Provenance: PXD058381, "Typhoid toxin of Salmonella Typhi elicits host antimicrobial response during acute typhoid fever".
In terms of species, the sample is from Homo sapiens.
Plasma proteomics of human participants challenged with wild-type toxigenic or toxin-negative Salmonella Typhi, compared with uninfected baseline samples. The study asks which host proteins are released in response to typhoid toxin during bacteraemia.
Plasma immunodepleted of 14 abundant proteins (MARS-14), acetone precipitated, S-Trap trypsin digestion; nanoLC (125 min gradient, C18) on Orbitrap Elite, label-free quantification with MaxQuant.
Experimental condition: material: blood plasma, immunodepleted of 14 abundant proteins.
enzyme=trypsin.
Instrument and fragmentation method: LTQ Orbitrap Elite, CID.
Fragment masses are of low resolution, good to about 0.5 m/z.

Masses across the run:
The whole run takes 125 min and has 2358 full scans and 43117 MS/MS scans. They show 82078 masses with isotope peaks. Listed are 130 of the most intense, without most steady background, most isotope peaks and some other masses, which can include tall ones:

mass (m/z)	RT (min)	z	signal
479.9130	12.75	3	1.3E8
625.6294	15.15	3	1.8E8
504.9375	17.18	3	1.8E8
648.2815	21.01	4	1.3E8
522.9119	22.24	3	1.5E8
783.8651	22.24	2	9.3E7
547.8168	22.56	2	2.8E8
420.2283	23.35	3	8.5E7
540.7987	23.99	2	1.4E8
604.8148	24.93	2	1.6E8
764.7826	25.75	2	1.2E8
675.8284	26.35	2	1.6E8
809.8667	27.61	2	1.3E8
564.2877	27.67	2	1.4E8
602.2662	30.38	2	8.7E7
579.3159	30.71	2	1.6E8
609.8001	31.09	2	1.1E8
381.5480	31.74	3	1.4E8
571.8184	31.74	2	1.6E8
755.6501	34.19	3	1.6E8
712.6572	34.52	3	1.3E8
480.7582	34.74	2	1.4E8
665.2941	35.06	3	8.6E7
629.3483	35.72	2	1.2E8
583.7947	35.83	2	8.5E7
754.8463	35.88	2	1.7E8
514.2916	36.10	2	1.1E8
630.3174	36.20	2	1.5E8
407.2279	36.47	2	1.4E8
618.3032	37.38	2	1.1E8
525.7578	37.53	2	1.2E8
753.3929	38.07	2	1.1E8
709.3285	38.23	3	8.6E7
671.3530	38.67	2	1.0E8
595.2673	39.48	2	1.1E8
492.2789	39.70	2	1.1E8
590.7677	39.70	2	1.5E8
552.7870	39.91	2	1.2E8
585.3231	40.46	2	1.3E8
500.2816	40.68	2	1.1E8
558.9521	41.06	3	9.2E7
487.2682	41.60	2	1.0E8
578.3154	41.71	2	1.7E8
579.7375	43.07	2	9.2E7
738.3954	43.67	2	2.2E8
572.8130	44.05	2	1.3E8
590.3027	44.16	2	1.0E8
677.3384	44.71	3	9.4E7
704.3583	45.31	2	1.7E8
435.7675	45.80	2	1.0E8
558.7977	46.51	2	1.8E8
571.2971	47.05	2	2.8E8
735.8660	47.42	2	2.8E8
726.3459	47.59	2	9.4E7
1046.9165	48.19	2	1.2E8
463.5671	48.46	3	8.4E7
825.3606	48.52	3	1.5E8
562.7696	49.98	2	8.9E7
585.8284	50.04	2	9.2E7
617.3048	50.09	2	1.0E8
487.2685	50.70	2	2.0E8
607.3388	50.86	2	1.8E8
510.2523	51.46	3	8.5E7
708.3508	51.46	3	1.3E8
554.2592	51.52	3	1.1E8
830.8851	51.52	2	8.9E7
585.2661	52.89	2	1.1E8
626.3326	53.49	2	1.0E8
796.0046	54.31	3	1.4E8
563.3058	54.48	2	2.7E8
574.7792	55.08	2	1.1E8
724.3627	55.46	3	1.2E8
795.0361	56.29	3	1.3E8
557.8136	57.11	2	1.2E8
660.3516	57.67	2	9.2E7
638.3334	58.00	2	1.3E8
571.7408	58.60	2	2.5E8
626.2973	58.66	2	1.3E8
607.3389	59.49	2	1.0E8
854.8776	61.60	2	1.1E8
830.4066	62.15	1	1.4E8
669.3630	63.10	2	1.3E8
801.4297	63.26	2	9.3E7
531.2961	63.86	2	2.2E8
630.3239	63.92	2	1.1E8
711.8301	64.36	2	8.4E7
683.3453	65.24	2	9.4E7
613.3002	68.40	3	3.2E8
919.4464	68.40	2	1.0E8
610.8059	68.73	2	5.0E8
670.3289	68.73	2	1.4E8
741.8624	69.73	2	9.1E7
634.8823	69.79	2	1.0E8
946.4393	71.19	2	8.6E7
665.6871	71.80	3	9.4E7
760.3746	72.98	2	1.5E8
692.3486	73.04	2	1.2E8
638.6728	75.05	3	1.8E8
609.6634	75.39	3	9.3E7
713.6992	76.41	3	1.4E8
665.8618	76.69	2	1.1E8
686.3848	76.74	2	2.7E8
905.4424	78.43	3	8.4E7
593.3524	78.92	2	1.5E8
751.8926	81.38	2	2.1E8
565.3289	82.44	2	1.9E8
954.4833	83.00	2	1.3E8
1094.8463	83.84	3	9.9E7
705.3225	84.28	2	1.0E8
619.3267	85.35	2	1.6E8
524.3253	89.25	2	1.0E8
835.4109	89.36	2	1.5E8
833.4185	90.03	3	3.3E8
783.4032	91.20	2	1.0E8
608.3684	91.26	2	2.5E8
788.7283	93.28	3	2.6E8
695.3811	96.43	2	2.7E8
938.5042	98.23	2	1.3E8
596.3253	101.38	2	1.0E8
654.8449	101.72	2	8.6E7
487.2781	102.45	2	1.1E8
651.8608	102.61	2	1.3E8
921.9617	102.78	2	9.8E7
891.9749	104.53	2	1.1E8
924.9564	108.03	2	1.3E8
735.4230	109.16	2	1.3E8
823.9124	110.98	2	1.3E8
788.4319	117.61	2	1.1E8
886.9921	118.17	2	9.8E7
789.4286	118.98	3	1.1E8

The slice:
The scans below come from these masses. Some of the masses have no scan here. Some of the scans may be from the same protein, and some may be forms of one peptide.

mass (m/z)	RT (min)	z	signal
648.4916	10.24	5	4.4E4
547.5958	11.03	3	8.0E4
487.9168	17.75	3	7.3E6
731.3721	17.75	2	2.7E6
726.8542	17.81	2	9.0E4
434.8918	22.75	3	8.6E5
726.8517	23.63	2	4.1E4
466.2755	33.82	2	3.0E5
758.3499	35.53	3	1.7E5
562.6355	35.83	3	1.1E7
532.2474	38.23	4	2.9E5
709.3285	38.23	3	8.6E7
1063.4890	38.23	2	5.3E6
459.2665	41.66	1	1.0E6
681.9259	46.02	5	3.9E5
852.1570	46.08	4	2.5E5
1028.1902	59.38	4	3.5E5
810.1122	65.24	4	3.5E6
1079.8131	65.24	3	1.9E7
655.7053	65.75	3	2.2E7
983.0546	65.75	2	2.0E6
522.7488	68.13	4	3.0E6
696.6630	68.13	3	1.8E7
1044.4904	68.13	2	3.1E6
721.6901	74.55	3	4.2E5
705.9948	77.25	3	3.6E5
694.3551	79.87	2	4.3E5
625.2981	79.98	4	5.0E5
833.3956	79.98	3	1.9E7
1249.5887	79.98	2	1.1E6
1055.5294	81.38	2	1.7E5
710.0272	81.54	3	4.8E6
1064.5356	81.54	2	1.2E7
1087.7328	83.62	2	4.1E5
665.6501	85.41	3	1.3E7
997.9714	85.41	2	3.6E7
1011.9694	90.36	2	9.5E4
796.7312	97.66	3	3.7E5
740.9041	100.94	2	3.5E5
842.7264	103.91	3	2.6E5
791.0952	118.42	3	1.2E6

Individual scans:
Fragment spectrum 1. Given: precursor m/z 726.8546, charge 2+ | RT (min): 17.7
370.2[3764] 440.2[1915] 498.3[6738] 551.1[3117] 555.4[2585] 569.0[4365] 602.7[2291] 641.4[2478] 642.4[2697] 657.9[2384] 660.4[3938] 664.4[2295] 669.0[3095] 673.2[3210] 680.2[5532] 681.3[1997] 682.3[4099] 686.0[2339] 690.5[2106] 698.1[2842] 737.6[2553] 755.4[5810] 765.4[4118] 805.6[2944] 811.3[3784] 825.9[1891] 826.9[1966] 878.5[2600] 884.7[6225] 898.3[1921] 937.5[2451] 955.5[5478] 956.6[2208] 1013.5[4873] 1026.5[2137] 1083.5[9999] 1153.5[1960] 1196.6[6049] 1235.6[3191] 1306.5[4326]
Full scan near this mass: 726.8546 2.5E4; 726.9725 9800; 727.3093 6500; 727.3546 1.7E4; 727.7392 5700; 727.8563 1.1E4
Possible identities:
1. KQLGAGSIEEC[+47.9847]AAK (85%)
Fragment annotation: b3 (370.2), y4 (440.2), b5 (498.3), b6 (555.4), b7 (642.4), y6 (698.1), b8-H2O (737.6), b8 (755.4), y7 (811.3), y8 (898.3), y9-H2O (937.5), y9 (955.5), y9 13C (956.6), b10 (1013.5), y10 (1026.5), y11 (1083.5), y12 (1196.6), b12 (1235.6), b13 (1306.5)

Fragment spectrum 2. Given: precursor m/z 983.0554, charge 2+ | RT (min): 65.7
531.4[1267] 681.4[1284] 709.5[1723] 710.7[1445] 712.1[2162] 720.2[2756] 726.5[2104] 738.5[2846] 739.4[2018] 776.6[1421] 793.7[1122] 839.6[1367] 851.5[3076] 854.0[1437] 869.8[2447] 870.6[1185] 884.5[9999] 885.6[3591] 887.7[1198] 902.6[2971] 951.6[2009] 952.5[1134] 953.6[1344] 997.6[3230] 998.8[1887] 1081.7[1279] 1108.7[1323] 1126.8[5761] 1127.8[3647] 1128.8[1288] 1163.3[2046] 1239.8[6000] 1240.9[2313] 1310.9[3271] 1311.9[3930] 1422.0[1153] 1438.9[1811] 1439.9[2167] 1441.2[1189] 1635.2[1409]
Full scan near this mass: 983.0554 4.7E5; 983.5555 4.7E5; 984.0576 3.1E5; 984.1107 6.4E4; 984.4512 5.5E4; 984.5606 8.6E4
Possible identities:
1. LNGEIQALELPQKAEALK (99%)
Fragment annotation: y5 (531.4), b7-NH3 (709.5), y13++ (720.2), b7 (726.5), y14++ (776.6), b8 (839.6), y16++ (869.8), y8 (884.5), y8 13C (885.6), b9-NH3 (951.6), b9-NH3 13C (952.5), y9 (997.6), y9 13C (998.8), b10 (1081.7), y10-H2O (1108.7), y10 (1126.8), y10 13C (1127.8), y11 (1239.8), y11 13C (1240.9), y12 (1310.9), y13 (1438.9)

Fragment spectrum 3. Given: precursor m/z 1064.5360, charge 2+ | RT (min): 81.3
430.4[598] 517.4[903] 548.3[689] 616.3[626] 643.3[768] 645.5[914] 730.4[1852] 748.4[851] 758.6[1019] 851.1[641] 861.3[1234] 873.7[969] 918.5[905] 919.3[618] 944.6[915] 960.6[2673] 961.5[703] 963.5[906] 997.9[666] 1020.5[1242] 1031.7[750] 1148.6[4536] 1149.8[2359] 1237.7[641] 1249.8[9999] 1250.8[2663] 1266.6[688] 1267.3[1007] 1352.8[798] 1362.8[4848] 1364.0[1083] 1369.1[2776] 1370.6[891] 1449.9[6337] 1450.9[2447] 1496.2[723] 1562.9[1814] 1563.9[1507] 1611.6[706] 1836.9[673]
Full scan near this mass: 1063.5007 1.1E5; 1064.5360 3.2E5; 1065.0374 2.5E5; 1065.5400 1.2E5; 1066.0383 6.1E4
Possible identities:
1. YEDGTLSLTSTSDLQSGIIK (99%)
Fragment annotation: y4 (430.4), y5 (517.4), b5-H2O (548.3), y12-H2O++ (616.3), y6 (645.5), b7-H2O (748.4), y7 (758.6), y17++ (861.3), y8 (873.7), y18++ (918.5), y9 (960.6), y9 13C (961.5), b9-NH3 (963.5), y11 (1148.6), y11 13C (1149.8), b12-H2O (1237.7), y12 (1249.8), y12 13C (1250.8), b13-H2O (1352.8), y13 (1362.8), y13 13C (1364.0), b13 (1370.6), y14 (1449.9), y14 13C (1450.9), y15 (1562.9), y15 13C (1563.9), b15 (1611.6)

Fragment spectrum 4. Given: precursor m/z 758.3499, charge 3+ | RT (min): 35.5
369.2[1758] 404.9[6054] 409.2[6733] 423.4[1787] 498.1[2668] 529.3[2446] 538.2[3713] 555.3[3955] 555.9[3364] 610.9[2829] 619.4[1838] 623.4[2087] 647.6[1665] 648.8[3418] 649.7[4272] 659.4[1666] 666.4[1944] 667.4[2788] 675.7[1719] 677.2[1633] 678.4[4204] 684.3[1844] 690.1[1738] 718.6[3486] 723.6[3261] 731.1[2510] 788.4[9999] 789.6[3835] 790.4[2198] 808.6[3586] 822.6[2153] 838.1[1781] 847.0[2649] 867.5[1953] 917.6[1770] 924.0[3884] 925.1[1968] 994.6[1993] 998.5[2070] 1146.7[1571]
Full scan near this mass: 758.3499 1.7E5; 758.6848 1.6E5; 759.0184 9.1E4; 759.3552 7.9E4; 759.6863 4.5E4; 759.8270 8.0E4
Possible identities:
1. RATTVTGTPC[+47.9847]QDWAAQEPHR (85%)
Fragment annotation: y6++ (369.2), y7++ (404.9), y3 (409.2), b5 (529.3), y4 (538.2), y9++ (555.3), y10++ (619.4), a7 (659.4), y5 (666.4), b8 (788.4), b8 13C (789.6), y7 (808.6), y14++ (822.6), b9-H2O (867.5), b17-H2O++ (924.0), y8 (994.6)

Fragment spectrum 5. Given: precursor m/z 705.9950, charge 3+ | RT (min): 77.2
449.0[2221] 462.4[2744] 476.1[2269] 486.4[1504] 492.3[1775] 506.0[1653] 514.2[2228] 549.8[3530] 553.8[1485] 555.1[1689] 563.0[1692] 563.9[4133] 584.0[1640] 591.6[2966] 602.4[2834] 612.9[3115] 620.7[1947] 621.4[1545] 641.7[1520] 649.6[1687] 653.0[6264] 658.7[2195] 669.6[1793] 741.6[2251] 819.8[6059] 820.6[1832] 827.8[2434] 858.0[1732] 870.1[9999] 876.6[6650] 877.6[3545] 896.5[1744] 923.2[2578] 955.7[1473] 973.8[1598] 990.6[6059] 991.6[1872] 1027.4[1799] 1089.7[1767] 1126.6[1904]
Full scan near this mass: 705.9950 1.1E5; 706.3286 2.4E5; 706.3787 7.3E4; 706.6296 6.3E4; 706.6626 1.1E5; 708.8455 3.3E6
Possible identities:
1. [+27.9949]-DDKHEQDMVNGIMLSVEK (30%)
2. DDK[+27.9949]HEQDMVNGIMLSVEK (10%)
The peaks do not settle the modification site.
Fragment annotation under the best match: b7++ (449.0), y4 (462.4), b8++ (514.2), b9++ (563.9), b11++ (649.6), y17+++ (658.7), y8 (876.6), y8 13C (877.6), b7 (896.5), y9 (990.6), y9 13C (991.6), b8 (1027.4), y10 (1089.7), b9 (1126.6)

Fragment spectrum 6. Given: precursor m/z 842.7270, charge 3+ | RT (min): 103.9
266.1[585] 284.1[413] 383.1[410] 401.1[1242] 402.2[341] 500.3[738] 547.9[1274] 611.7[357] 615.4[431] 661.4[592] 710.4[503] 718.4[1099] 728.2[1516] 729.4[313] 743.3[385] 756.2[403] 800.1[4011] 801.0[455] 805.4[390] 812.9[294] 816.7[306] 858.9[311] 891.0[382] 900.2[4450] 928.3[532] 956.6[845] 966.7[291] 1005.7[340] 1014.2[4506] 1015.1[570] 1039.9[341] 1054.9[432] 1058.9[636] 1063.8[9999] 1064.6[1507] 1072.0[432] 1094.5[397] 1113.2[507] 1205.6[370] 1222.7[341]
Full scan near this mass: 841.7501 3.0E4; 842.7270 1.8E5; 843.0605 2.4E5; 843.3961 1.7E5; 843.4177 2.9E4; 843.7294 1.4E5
Possible identities:
1. [+27.9949]-ADSVVDLLSYNVQGSGETTYDHK (90%)
Fragment annotation: y2-H2O (266.1), b4 (401.1), b4 13C (402.2), b5 (500.3), y10++ (547.9), y11++ (611.7), b6 (615.4), y12++ (661.4), y13++ (718.4), b7 (728.2), b7 13C (729.4), y14++ (800.1), y16++ (900.2), b9 (928.3), y17++ (956.6), y18++ (1014.2), y19++ (1063.8), y10 (1094.5), y11 (1222.7)

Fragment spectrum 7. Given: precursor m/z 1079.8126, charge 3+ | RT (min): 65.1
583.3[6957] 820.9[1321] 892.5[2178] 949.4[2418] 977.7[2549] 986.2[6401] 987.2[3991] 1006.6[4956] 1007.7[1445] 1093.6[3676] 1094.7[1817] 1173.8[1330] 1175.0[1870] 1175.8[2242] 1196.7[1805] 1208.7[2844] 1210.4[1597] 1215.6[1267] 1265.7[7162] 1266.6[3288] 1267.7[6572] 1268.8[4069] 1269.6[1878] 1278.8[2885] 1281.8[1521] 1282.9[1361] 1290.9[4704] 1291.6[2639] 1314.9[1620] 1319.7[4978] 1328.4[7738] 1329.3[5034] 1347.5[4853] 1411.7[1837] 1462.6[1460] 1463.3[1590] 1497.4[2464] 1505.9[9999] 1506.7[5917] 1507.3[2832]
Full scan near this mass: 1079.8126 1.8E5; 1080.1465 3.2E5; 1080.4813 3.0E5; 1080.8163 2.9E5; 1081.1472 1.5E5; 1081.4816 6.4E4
Possible identities:
1. VQSTELC[+57.0215]AGHLAGGTDSC[+57.0215]QGDSGGPLVC[+57.0215]FEK (99%)
Fragment annotation: y4 (583.3), y15++ (820.9), y7 (892.5), y8 (949.4), y19++ (986.2), y9 (1006.6), y9 13C (1007.7), y10 (1093.6), y10 13C (1094.7), b24++ (1173.8), y23++ (1175.0), b11 (1196.7), y11 (1208.7), y24++ (1210.4), y12 (1265.7), y12 13C (1266.6), b12 (1267.7), b12 13C (1268.8), b26++ (1278.8), y25-H2O++ (1281.8), y25++ (1290.9), b27++ (1328.4), y26++ (1347.5), y27++ (1411.7), y28++ (1462.6), y29++ (1505.9)

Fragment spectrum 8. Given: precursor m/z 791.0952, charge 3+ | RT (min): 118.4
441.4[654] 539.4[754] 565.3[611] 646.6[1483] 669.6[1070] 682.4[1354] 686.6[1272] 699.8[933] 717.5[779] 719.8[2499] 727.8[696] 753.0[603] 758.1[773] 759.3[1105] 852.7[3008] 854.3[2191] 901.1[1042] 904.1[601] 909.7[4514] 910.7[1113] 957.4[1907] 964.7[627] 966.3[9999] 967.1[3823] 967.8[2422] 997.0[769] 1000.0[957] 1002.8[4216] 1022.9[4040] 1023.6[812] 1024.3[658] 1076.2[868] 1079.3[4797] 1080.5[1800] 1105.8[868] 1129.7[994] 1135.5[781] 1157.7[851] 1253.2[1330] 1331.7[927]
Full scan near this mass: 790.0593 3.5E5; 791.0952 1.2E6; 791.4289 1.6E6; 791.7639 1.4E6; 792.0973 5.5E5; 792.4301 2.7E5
Possible identities: no peptide assigned

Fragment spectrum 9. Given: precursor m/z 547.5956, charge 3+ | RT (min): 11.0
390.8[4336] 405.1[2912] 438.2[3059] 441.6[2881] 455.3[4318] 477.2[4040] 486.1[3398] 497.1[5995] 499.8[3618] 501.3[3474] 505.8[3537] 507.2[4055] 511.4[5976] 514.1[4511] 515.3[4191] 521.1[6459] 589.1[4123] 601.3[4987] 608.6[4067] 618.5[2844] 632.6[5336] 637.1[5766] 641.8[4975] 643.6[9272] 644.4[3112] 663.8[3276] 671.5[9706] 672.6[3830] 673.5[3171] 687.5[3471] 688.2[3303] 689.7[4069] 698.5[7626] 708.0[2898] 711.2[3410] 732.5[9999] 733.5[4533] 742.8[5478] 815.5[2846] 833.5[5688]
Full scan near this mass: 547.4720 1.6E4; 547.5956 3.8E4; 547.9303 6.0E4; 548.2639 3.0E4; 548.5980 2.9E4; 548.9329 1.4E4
Possible identities:
1. RAPWC[+57.0215]HTTNS[+27.9949]QVR (75%)
2. RAPWC[+57.0215]HTT[+27.9949]NSQVR (5%)
The peaks do not settle the modification site.
Fragment annotation under the best match: b6++ (405.1), b7++ (455.3), y8++ (486.1), b8++ (505.8), b4 (511.4), b5 (671.5), b5 13C (672.6), y6 (732.5), y6 13C (733.5), y12++ (742.8), y7-H2O (815.5), y7 (833.5)

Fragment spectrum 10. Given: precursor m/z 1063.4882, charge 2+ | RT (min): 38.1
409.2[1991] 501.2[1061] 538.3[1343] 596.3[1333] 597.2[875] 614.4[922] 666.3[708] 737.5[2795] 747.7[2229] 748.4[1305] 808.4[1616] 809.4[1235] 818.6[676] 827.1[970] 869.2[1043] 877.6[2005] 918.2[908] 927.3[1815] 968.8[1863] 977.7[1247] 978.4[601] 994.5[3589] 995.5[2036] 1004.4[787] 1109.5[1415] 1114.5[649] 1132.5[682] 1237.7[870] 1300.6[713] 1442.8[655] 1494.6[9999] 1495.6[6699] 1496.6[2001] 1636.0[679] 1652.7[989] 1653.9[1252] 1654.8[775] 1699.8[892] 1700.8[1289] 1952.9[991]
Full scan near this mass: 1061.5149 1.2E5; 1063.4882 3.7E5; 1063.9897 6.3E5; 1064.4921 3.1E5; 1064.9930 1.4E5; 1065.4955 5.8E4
Relative to scan 4, the neutral mass is about 147.07 Da lighter. The peaks in common include scan 4's y3, y4, y5, y7 and y8.
Possible identities:
1. ATTVTGTPC[+57.0215]QDWAAQEPHR (99%)
Fragment annotation: y3 (409.2), y4 (538.3), b7-H2O (614.4), y5 (666.3), y6 (737.5), y12++ (747.7), y7 (808.4), y14++ (827.1), y15++ (877.6), y16++ (927.3), y17++ (977.7), y8 (994.5), y8 13C (995.5), y9 (1109.5), b11-H2O (1114.5), b11 (1132.5), y10 (1237.7), b12-H2O (1300.6), b14-H2O (1442.8), y12 (1494.6), y12 13C (1495.6), y14 (1652.7), y14 13C (1653.9), b16-H2O (1699.8), b16-NH3 (1700.8)

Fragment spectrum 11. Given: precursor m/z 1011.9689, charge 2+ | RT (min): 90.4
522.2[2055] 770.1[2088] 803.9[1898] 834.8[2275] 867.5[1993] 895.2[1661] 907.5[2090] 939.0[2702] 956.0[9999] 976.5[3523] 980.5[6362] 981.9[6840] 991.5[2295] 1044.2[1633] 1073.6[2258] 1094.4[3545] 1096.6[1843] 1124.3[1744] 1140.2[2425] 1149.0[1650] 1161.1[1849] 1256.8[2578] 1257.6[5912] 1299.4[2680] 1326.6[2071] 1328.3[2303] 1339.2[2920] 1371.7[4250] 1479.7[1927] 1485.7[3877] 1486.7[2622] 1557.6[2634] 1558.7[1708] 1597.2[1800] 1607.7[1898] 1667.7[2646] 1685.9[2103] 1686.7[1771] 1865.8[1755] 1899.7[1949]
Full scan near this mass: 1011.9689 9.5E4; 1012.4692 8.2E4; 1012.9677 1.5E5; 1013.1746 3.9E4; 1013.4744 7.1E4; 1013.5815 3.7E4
Possible identities:
1. LPQQANDYLNS[+27.9949]FNWER (35%)
Fragment annotation: y12-H2O++ (770.1), y7 (980.5), y9 (1256.8), y10 (1371.7), y11 (1485.7), y11 13C (1486.7), y13-NH3 (1667.7)

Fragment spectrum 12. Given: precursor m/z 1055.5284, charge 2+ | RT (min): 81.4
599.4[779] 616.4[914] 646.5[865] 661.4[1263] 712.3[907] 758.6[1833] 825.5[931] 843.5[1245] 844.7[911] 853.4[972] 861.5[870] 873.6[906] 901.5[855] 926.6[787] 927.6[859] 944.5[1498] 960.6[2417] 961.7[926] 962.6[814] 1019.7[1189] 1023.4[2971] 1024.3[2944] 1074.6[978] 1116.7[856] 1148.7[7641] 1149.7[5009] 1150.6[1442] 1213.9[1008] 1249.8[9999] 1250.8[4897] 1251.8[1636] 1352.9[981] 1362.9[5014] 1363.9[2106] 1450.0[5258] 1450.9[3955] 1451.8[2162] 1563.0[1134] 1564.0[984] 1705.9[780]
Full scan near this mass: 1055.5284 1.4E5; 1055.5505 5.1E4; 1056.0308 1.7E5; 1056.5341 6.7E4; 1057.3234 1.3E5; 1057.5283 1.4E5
Possible identities:
1. YED[-18.0106]GTLSLTSTSDLQSGIIK (25%)
2. YEDGT[-18.0106]LSLTSTSDLQSGIIK (10%)
The peaks do not settle the modification site.
Fragment annotation under the best match: b6 (661.4), y7 (758.6), b8-H2O (843.5), b8 (861.5), y8 (873.6), b9-H2O (944.5), y9 (960.6), y9 13C (961.7), b9 (962.6), y11 (1148.7), y11 13C (1149.7), y12 (1249.8), y12 13C (1250.8), y13 (1362.9), y13 13C (1363.9), y14 (1450.0), y14 13C (1450.9), y15 (1563.0), y15 13C (1564.0)

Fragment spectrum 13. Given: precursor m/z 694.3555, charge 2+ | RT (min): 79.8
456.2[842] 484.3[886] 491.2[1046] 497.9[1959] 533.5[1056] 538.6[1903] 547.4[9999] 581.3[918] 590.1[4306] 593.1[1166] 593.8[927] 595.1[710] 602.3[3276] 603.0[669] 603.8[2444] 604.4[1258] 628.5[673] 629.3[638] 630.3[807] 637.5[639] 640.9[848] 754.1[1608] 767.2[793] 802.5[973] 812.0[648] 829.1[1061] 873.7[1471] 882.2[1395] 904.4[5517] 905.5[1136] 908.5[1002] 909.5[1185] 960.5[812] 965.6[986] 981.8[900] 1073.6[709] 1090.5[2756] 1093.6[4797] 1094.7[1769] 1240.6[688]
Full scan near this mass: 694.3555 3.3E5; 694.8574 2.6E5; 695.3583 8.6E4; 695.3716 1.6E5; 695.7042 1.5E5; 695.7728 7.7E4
Possible identities:
1. LALWGEHTGQLY (99%)
Fragment annotation: a4 (456.2), b4 (484.3), b10++ (547.4), y5 (581.3), y10++ (602.3), y8 (904.4), y8 13C (905.5), b8 (908.5), b9 (965.6), y9 (1090.5), b10 (1093.6), b10 13C (1094.7)

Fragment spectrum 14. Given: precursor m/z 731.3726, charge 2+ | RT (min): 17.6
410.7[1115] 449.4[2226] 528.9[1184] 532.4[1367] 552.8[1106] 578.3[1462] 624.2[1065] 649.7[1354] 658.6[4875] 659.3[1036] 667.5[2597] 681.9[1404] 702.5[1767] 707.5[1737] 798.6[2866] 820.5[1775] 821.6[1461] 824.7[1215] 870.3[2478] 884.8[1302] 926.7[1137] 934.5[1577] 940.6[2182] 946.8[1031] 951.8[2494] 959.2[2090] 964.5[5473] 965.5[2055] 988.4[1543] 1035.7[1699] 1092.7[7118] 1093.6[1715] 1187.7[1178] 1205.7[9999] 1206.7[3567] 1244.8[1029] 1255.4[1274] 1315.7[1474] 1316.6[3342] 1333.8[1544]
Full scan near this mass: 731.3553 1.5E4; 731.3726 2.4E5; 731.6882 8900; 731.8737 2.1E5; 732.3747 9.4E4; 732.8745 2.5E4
Compared with scan 1, this peptide measures about 9.04 Da heavier. Shifted by that mass: scan 1's b12 to 1244.8, b13 to 1315.7, y4 to 449.4, y6 to 707.5, y7 to 820.5.
Possible identities:
1. KQLGAGSIEEC[+57.0215]AAK (99%)
Fragment annotation: y4 (449.4), y5 (578.3), b13++ or y13-H2O++ (658.6), y13++ (667.5), y6 (707.5), y7 (820.5), b9 (884.8), y9 (964.5), y9 13C (965.5), y10 (1035.7), y11 (1092.7), y11 13C (1093.6), y12-H2O (1187.7), y12 (1205.7), y12 13C (1206.7), b12 (1244.8), b13 (1315.7), y13 (1333.8)

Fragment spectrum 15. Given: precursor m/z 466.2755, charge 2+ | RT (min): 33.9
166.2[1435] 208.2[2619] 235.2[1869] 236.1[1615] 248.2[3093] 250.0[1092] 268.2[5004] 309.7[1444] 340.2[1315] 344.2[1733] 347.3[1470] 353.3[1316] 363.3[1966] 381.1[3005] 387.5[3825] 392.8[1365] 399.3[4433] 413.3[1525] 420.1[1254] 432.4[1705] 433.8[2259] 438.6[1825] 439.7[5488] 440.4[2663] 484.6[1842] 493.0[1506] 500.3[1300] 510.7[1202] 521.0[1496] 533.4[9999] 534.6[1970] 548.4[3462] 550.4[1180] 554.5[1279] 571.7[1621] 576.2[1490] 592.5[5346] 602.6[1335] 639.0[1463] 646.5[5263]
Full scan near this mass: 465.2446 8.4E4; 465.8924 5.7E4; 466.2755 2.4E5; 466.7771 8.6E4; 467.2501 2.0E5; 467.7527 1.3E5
Possible identities:
1. [+27.9949]-EKLTALTK (85%)
Fragment annotation: y2 (248.2), b2-H2O (268.2), b3 (399.3), y4 (432.4), b4 (500.3), y5 (533.4), y5 13C (534.6), y6 (646.5)

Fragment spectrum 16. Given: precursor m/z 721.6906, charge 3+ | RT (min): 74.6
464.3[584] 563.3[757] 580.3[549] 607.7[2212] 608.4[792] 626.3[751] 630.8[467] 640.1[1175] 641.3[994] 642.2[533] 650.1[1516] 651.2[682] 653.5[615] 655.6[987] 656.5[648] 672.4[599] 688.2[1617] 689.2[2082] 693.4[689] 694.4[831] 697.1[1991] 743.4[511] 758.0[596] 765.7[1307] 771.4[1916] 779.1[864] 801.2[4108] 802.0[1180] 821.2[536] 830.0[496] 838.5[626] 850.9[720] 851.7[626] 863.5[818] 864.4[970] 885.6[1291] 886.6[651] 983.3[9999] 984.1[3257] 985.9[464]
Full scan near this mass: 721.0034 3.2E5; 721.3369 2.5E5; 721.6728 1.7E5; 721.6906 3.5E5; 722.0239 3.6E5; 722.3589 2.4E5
Possible identities:
1. VVGGC[+47.9847]VAHPHSWPWQVSLR (40%)
Fragment annotation: b5 (464.3), b6 (563.3), b12++ (640.1), y11++ (697.1), y12++ (765.7), b8 (771.4), y13++ (801.2), y7 (885.6), y7 13C (886.6), y17++ (983.3)

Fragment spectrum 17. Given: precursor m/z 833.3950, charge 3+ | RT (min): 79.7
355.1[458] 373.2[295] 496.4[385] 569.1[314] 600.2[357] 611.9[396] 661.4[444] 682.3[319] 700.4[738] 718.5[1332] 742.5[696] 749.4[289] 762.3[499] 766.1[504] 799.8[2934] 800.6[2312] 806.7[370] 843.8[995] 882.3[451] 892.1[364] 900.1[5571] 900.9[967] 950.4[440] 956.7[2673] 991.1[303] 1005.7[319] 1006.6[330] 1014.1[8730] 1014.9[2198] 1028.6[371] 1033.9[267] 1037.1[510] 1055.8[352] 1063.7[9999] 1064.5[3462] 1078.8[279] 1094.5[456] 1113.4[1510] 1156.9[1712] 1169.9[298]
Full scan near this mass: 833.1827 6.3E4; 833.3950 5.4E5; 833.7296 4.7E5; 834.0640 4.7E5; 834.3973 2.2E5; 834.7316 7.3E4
Compared with scan 6, the neutral mass is about 28.00 Da lighter. Shared peaks include scan 6's y10, y11++, y12++, y13++, y14++, y16++, y17++ and y18++. Shifted by that mass: that scan's b4 to 373.2, b7 to 700.4.
Possible identities:
1. ADSVVDLLSYNVQGSGETTYDHK (99%)
Fragment annotation: b4 (373.2), y11++ (611.9), y12++ (661.4), b7-H2O (682.3), b7 (700.4), y13++ (718.5), y14++ (799.8), y15++ (843.8), y16++ (900.1), y8 (950.4), y17++ (956.7), y18++ (1014.1), y19++ or b10 (1063.7), y10 (1094.5), y20++ (1113.4), y21++ (1156.9)

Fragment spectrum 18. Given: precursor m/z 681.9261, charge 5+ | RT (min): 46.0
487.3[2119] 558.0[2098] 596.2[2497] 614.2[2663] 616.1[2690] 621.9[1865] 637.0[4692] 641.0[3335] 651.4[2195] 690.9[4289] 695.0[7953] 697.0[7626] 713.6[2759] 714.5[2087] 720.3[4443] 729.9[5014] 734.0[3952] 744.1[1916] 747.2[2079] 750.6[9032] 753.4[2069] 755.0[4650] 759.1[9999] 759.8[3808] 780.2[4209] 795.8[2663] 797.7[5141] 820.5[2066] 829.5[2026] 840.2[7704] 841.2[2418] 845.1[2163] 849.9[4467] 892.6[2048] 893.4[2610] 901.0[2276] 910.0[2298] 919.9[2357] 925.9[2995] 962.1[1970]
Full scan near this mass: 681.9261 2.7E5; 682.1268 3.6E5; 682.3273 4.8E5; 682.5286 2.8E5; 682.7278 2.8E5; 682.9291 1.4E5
Possible identities:
1. ATTVTGTPC[+57.0215]QDWAAQEPHRHSIFTPETNPR (90%)
Fragment annotation: y4 (487.3), y18+++ (697.0), y6 (713.6), y19+++ (759.1), y14++ (845.1), y22+++ (893.4), y23+++ (925.9)

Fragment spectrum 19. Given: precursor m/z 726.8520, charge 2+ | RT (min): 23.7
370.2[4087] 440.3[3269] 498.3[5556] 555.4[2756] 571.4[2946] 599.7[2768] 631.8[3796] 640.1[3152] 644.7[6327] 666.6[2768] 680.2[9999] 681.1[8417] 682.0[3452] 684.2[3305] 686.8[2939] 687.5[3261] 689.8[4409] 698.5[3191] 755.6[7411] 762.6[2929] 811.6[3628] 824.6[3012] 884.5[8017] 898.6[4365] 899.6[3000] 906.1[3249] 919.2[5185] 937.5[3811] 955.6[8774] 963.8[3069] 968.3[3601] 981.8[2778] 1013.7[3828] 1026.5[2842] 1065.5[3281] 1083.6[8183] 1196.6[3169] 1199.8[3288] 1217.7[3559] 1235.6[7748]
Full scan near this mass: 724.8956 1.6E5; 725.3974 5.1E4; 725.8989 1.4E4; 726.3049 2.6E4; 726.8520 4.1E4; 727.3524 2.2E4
Same precursor as scan 1, but 6 min later. The peaks in common include scan 1's y4, y6, y7, y8, y9, y10, y11 and y12.
Possible identities:
1. KQLGAGSIEEC[+47.9847]AAK (85%)
Fragment annotation: b3 (370.2), y4 (440.3), b5 (498.3), b6 (555.4), y6 (698.5), b8 (755.6), y7 (811.6), b9 (884.5), y8 (898.6), y8 13C (899.6), y9 (955.6), b10 (1013.7), y10 (1026.5), y11 (1083.6), y12 (1196.6), b12 (1235.6)

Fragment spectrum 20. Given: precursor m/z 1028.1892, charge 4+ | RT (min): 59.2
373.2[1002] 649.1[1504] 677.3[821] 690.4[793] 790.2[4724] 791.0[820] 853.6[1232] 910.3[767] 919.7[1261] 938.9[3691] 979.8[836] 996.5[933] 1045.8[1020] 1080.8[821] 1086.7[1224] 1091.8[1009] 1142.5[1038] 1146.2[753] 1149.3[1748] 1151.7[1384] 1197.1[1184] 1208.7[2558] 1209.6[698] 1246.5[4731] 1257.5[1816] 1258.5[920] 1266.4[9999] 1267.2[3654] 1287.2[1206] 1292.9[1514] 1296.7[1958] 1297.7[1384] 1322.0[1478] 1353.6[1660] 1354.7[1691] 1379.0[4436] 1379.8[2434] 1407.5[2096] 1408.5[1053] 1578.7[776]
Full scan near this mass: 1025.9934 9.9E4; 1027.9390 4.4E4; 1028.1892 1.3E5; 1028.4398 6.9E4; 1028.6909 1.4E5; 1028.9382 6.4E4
Possible identities:
1. FSPATHPSEGLEENYC[+57.0215]RNPDNDPQGPWC[+57.0215]YTTDPEK via the M+1 peak (55%)
2. FSPATHPSEGLEENYC[+57.0215]RN[+0.9840]PDNDPQGPWC[+57.0215]YTTDPEK (15%)
3. FSPATHPSEGLEEN[+0.9840]YC[+57.0215]RNPDNDPQGPWC[+57.0215]YTTDPEK (10%)
4. FSPATHPSEGLEENYC[+57.0215]RNPDN[+0.9840]DPQGPWC[+57.0215]YTTDPEK (5%)
Fragment annotation under the best match: y3 (373.2), y10++ (649.1), y11++ (677.3), y6 (690.4), y13++ (790.2), y7 (853.6), b24+++ (919.7), b17-H2O++ (979.8), y8-NH3 (996.5), b18++ (1045.8), b20-H2O++ (1142.5), b20++ (1151.7), b21++ (1208.7), b32+++ (1246.5), b22-H2O++ (1257.5), b22++ (1266.4), y10 (1296.7), y10 13C (1297.7), b34+++ (1322.0), y11 (1353.6), a13 (1354.7), b24++ (1379.0), b25++ (1407.5), y13 (1578.7)

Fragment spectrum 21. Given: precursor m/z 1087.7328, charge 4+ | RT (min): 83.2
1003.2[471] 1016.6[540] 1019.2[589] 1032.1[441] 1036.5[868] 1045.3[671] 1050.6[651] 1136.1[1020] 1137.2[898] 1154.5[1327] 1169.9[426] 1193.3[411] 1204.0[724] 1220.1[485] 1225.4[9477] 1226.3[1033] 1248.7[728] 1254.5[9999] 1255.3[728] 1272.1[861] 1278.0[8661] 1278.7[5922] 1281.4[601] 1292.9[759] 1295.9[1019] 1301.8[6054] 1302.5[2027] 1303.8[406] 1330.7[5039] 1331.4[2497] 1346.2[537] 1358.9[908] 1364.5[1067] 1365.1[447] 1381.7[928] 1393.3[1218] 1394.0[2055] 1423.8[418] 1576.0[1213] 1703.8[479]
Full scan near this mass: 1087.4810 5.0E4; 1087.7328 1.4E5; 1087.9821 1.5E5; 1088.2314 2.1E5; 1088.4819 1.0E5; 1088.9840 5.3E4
Possible identities:
1. GISTSAASPAVGTVGMDM[+15.9949]DEDDDFSKWNFYYSPQSSPDKK via the M+1 peak (60%)
Fragment annotation: y29+++ (1136.1), y19++ (1169.9), y34+++ (1278.0), y36+++ (1330.7), y38+++ (1393.3), b27++ (1394.0)

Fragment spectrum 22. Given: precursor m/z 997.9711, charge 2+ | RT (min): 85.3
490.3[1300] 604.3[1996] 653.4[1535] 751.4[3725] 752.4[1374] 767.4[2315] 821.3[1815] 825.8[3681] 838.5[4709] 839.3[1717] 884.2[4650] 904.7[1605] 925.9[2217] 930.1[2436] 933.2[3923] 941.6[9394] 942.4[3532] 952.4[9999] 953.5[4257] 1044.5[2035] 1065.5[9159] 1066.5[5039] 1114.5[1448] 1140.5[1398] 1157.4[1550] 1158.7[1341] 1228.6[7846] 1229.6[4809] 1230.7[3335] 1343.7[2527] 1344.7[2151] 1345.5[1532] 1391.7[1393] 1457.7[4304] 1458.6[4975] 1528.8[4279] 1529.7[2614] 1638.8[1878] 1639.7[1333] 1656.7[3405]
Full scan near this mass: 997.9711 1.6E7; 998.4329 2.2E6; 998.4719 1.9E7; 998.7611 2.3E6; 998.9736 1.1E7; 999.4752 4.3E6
Possible identities:
1. LPQQANDYLNSFNWER (99%)
Fragment annotation: y3 (490.3), y4 (604.3), y5 (751.4), y5 13C (752.4), b7 (767.4), y6 (838.5), y6 13C (839.3), y15++ (941.6), y7 (952.4), y7 13C (953.5), y8 (1065.5), y8 13C (1066.5), b10-NH3 (1140.5), y9 (1228.6), y9 13C (1229.6), y10 (1343.7), y10 13C (1344.7), b12 (1391.7), y11 (1457.7), y12 (1528.8), y12 13C (1529.7), y13-H2O (1638.8), y13 (1656.7)

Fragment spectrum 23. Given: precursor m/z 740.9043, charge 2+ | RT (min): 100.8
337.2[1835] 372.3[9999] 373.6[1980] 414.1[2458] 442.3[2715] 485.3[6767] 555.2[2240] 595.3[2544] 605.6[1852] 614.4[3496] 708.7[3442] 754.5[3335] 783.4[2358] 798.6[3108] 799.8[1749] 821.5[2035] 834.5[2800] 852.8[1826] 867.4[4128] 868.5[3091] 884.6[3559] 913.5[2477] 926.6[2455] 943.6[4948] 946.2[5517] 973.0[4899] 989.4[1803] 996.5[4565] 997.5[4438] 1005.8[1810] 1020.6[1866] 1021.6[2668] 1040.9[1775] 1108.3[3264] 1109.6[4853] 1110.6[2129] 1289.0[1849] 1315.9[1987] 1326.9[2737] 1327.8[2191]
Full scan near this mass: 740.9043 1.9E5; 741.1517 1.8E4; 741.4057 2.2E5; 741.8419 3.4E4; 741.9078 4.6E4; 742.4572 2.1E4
Possible identities:
1. [+27.9949]-LNGEIQALELPQK (90%)
Fragment annotation: y3 (372.3), b4 (442.3), y4 (485.3), b5 (555.2), y5 (614.4), b7 (754.5), y7 (798.6), b8 (867.4), y8 (926.6), b9 (996.5), y9-H2O (1021.6), b10 (1109.6), b10 13C (1110.6)

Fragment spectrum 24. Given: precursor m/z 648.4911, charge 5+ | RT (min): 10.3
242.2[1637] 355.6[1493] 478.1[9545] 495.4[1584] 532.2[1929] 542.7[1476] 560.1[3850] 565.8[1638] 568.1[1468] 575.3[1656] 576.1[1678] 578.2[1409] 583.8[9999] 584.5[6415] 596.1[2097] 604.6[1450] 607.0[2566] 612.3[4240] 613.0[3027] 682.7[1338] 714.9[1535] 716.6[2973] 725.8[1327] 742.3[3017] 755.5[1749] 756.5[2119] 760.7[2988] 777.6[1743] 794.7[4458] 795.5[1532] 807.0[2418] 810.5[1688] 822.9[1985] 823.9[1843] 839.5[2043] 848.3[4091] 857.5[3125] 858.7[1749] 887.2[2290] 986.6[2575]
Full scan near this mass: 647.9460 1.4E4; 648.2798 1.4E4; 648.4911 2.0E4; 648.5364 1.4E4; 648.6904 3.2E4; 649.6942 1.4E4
Possible identities:
1. VQSTELC[+57.0215]AGHLAGGTDSC[+57.0215]QGDSGGPLVC[+57.0215]FEK via the M+1 peak (80%)
Fragment annotation: b15++ (742.3)

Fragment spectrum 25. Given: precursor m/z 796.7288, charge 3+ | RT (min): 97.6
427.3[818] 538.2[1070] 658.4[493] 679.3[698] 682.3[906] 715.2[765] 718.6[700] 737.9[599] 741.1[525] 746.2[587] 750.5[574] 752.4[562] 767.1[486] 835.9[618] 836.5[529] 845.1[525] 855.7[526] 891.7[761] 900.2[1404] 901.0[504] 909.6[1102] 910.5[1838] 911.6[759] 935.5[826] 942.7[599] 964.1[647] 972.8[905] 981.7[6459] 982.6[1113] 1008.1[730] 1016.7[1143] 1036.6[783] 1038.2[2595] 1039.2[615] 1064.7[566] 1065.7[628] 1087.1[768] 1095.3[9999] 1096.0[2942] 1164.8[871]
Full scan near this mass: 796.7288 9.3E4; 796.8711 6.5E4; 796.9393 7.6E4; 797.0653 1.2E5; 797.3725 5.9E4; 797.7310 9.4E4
Possible identities:
1. AQNLYQELLTQEGQASFQGLK and a sodium ion in place of a proton (+21.982 Da), position not fixed by the fragments (90%)
Fragment annotation: b4 (427.3), y6 (679.3), y7 (750.5), y15++ (835.9), b15++ (855.7), y16++ (900.2), y9 (935.5), b17++ or y17-H2O++ (972.8), y17++ (981.7), b18++ (1036.6), y18++ (1038.2), y10 (1064.7), y19++ (1095.3)

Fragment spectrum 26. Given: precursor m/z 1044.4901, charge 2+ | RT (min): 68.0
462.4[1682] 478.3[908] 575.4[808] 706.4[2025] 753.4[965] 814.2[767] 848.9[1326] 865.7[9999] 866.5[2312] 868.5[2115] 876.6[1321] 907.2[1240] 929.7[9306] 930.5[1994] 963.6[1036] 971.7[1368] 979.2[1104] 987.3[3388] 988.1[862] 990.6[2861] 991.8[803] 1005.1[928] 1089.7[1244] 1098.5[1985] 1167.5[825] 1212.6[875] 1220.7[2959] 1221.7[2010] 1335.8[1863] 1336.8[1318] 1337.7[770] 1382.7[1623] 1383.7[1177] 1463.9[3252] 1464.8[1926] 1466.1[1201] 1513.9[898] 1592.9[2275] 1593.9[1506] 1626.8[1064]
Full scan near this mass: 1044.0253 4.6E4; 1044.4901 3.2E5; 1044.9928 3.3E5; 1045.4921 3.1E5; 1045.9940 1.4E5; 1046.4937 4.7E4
Possible identities:
1. DDKHEQDMVNGIMLSVEK (99%)
Fragment annotation: y4 (462.4), b4-H2O (478.3), y5 (575.4), y6 (706.4), b6 (753.4), b14++ (814.2), y15++ (865.7), b7 (868.5), y8 (876.6), b16++ (907.2), y16++ (929.7), b17++ (971.7), y17++ (987.3), y9 (990.6), y9 13C (991.8), y10 (1089.7), b9 (1098.5), b10 (1212.6), y11 (1220.7), y11 13C (1221.7), y12 (1335.8), y12 13C (1336.8), b12 (1382.7), b12 13C (1383.7), y13 (1463.9), y13 13C (1464.8), y14 (1592.9), y14 13C (1593.9), b14 (1626.8)

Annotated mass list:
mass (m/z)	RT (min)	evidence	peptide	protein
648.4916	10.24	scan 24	VQSTELC[+57.0215]AGHLAGGTDSC[+57.0215]QGDSGGPLVC[+57.0215]FEK via the M+1 peak (uncertain)	PLG, if the peptide is right
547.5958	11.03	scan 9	RAPWC[+57.0215]HTTNS[+27.9949]QVR (site uncertain)	PLG
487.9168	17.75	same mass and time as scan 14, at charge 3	KQLGAGSIEEC[+57.0215]AAK	PLG
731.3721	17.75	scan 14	KQLGAGSIEEC[+57.0215]AAK	PLG
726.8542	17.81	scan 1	KQLGAGSIEEC[+47.9847]AAK	PLG
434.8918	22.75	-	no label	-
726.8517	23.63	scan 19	KQLGAGSIEEC[+47.9847]AAK	PLG
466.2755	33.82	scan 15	[+27.9949]-EKLTALTK	APOB
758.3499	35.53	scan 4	RATTVTGTPC[+47.9847]QDWAAQEPHR	PLG
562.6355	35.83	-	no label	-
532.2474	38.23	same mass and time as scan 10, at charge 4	ATTVTGTPC[+57.0215]QDWAAQEPHR	PLG
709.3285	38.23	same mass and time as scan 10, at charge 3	ATTVTGTPC[+57.0215]QDWAAQEPHR	PLG
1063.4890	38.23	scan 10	ATTVTGTPC[+57.0215]QDWAAQEPHR	PLG
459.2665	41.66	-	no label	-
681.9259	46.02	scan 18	ATTVTGTPC[+57.0215]QDWAAQEPHRHSIFTPETNPR	PLG
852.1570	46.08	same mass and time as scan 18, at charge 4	ATTVTGTPC[+57.0215]QDWAAQEPHRHSIFTPETNPR	PLG
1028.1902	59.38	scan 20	FSPATHPSEGLEENYC[+57.0215]RNPDNDPQGPWC[+57.0215]YTTDPEK via the M+1 peak (modification uncertain)	PLG
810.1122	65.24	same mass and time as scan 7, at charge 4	VQSTELC[+57.0215]AGHLAGGTDSC[+57.0215]QGDSGGPLVC[+57.0215]FEK	PLG
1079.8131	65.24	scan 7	VQSTELC[+57.0215]AGHLAGGTDSC[+57.0215]QGDSGGPLVC[+57.0215]FEK	PLG
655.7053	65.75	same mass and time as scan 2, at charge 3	LNGEIQALELPQKAEALK	APOB
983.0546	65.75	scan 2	LNGEIQALELPQKAEALK	APOB
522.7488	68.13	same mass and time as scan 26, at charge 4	DDKHEQDMVNGIMLSVEK	APOB
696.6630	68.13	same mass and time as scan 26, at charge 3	DDKHEQDMVNGIMLSVEK	APOB
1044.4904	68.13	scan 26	DDKHEQDMVNGIMLSVEK	APOB
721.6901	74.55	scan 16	VVGGC[+47.9847]VAHPHSWPWQVSLR (only a guess)	PLG, if the peptide is right
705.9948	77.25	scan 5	[+27.9949]-DDKHEQDMVNGIMLSVEK (only a guess)	APOB, if the peptide is right
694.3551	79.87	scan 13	LALWGEHTGQLY	APOB
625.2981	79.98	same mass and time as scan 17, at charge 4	ADSVVDLLSYNVQGSGETTYDHK	APOB
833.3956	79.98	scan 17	ADSVVDLLSYNVQGSGETTYDHK	APOB
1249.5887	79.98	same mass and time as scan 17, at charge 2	ADSVVDLLSYNVQGSGETTYDHK	APOB
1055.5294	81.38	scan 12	YED[-18.0106]GTLSLTSTSDLQSGIIK (only a guess)	APOB, if the peptide is right
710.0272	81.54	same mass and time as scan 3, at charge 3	YEDGTLSLTSTSDLQSGIIK	APOB
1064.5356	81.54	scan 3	YEDGTLSLTSTSDLQSGIIK	APOB
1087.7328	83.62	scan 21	GISTSAASPAVGTVGMDM[+15.9949]DEDDDFSKWNFYYSPQSSPDKK via the M+1 peak (uncertain)	APOB, if the peptide is right
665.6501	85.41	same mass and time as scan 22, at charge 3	LPQQANDYLNSFNWER	APOB
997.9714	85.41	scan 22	LPQQANDYLNSFNWER	APOB
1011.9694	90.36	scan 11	LPQQANDYLNS[+27.9949]FNWER (only a guess)	APOB, if the peptide is right
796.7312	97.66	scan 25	AQNLYQELLTQEGQASFQGLK, carrying a sodium ion in place of a proton (+21.982 Da) at an undetermined site	APOB
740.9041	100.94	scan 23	[+27.9949]-LNGEIQALELPQK	APOB
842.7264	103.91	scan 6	[+27.9949]-ADSVVDLLSYNVQGSGETTYDHK	APOB
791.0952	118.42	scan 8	no label	-

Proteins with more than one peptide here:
- Scans 1, 4, 7, 9, 10, 14, 18, 19 and 20: 7 peptides of Plasminogen (PLG, P00747). These scans cover residues 39-52, 137-171, 331-343, 493-523 and 739-769 of its 810 residues. Scans 16 and 24 may belong here too.
- Scans 2, 3, 6, 13, 15, 17, 22, 23, 25 and 26: 9 peptides of Apolipoprotein B-100 (APOB, P04114). These scans cover residues 743-760, 1393-1415, 1537-1556, 1917-1928, 2118-2133, 2140-2147, 2450-2467 and 4148-4168 of its 4563 residues. Scans 5, 11, 12 and 21 may belong here too.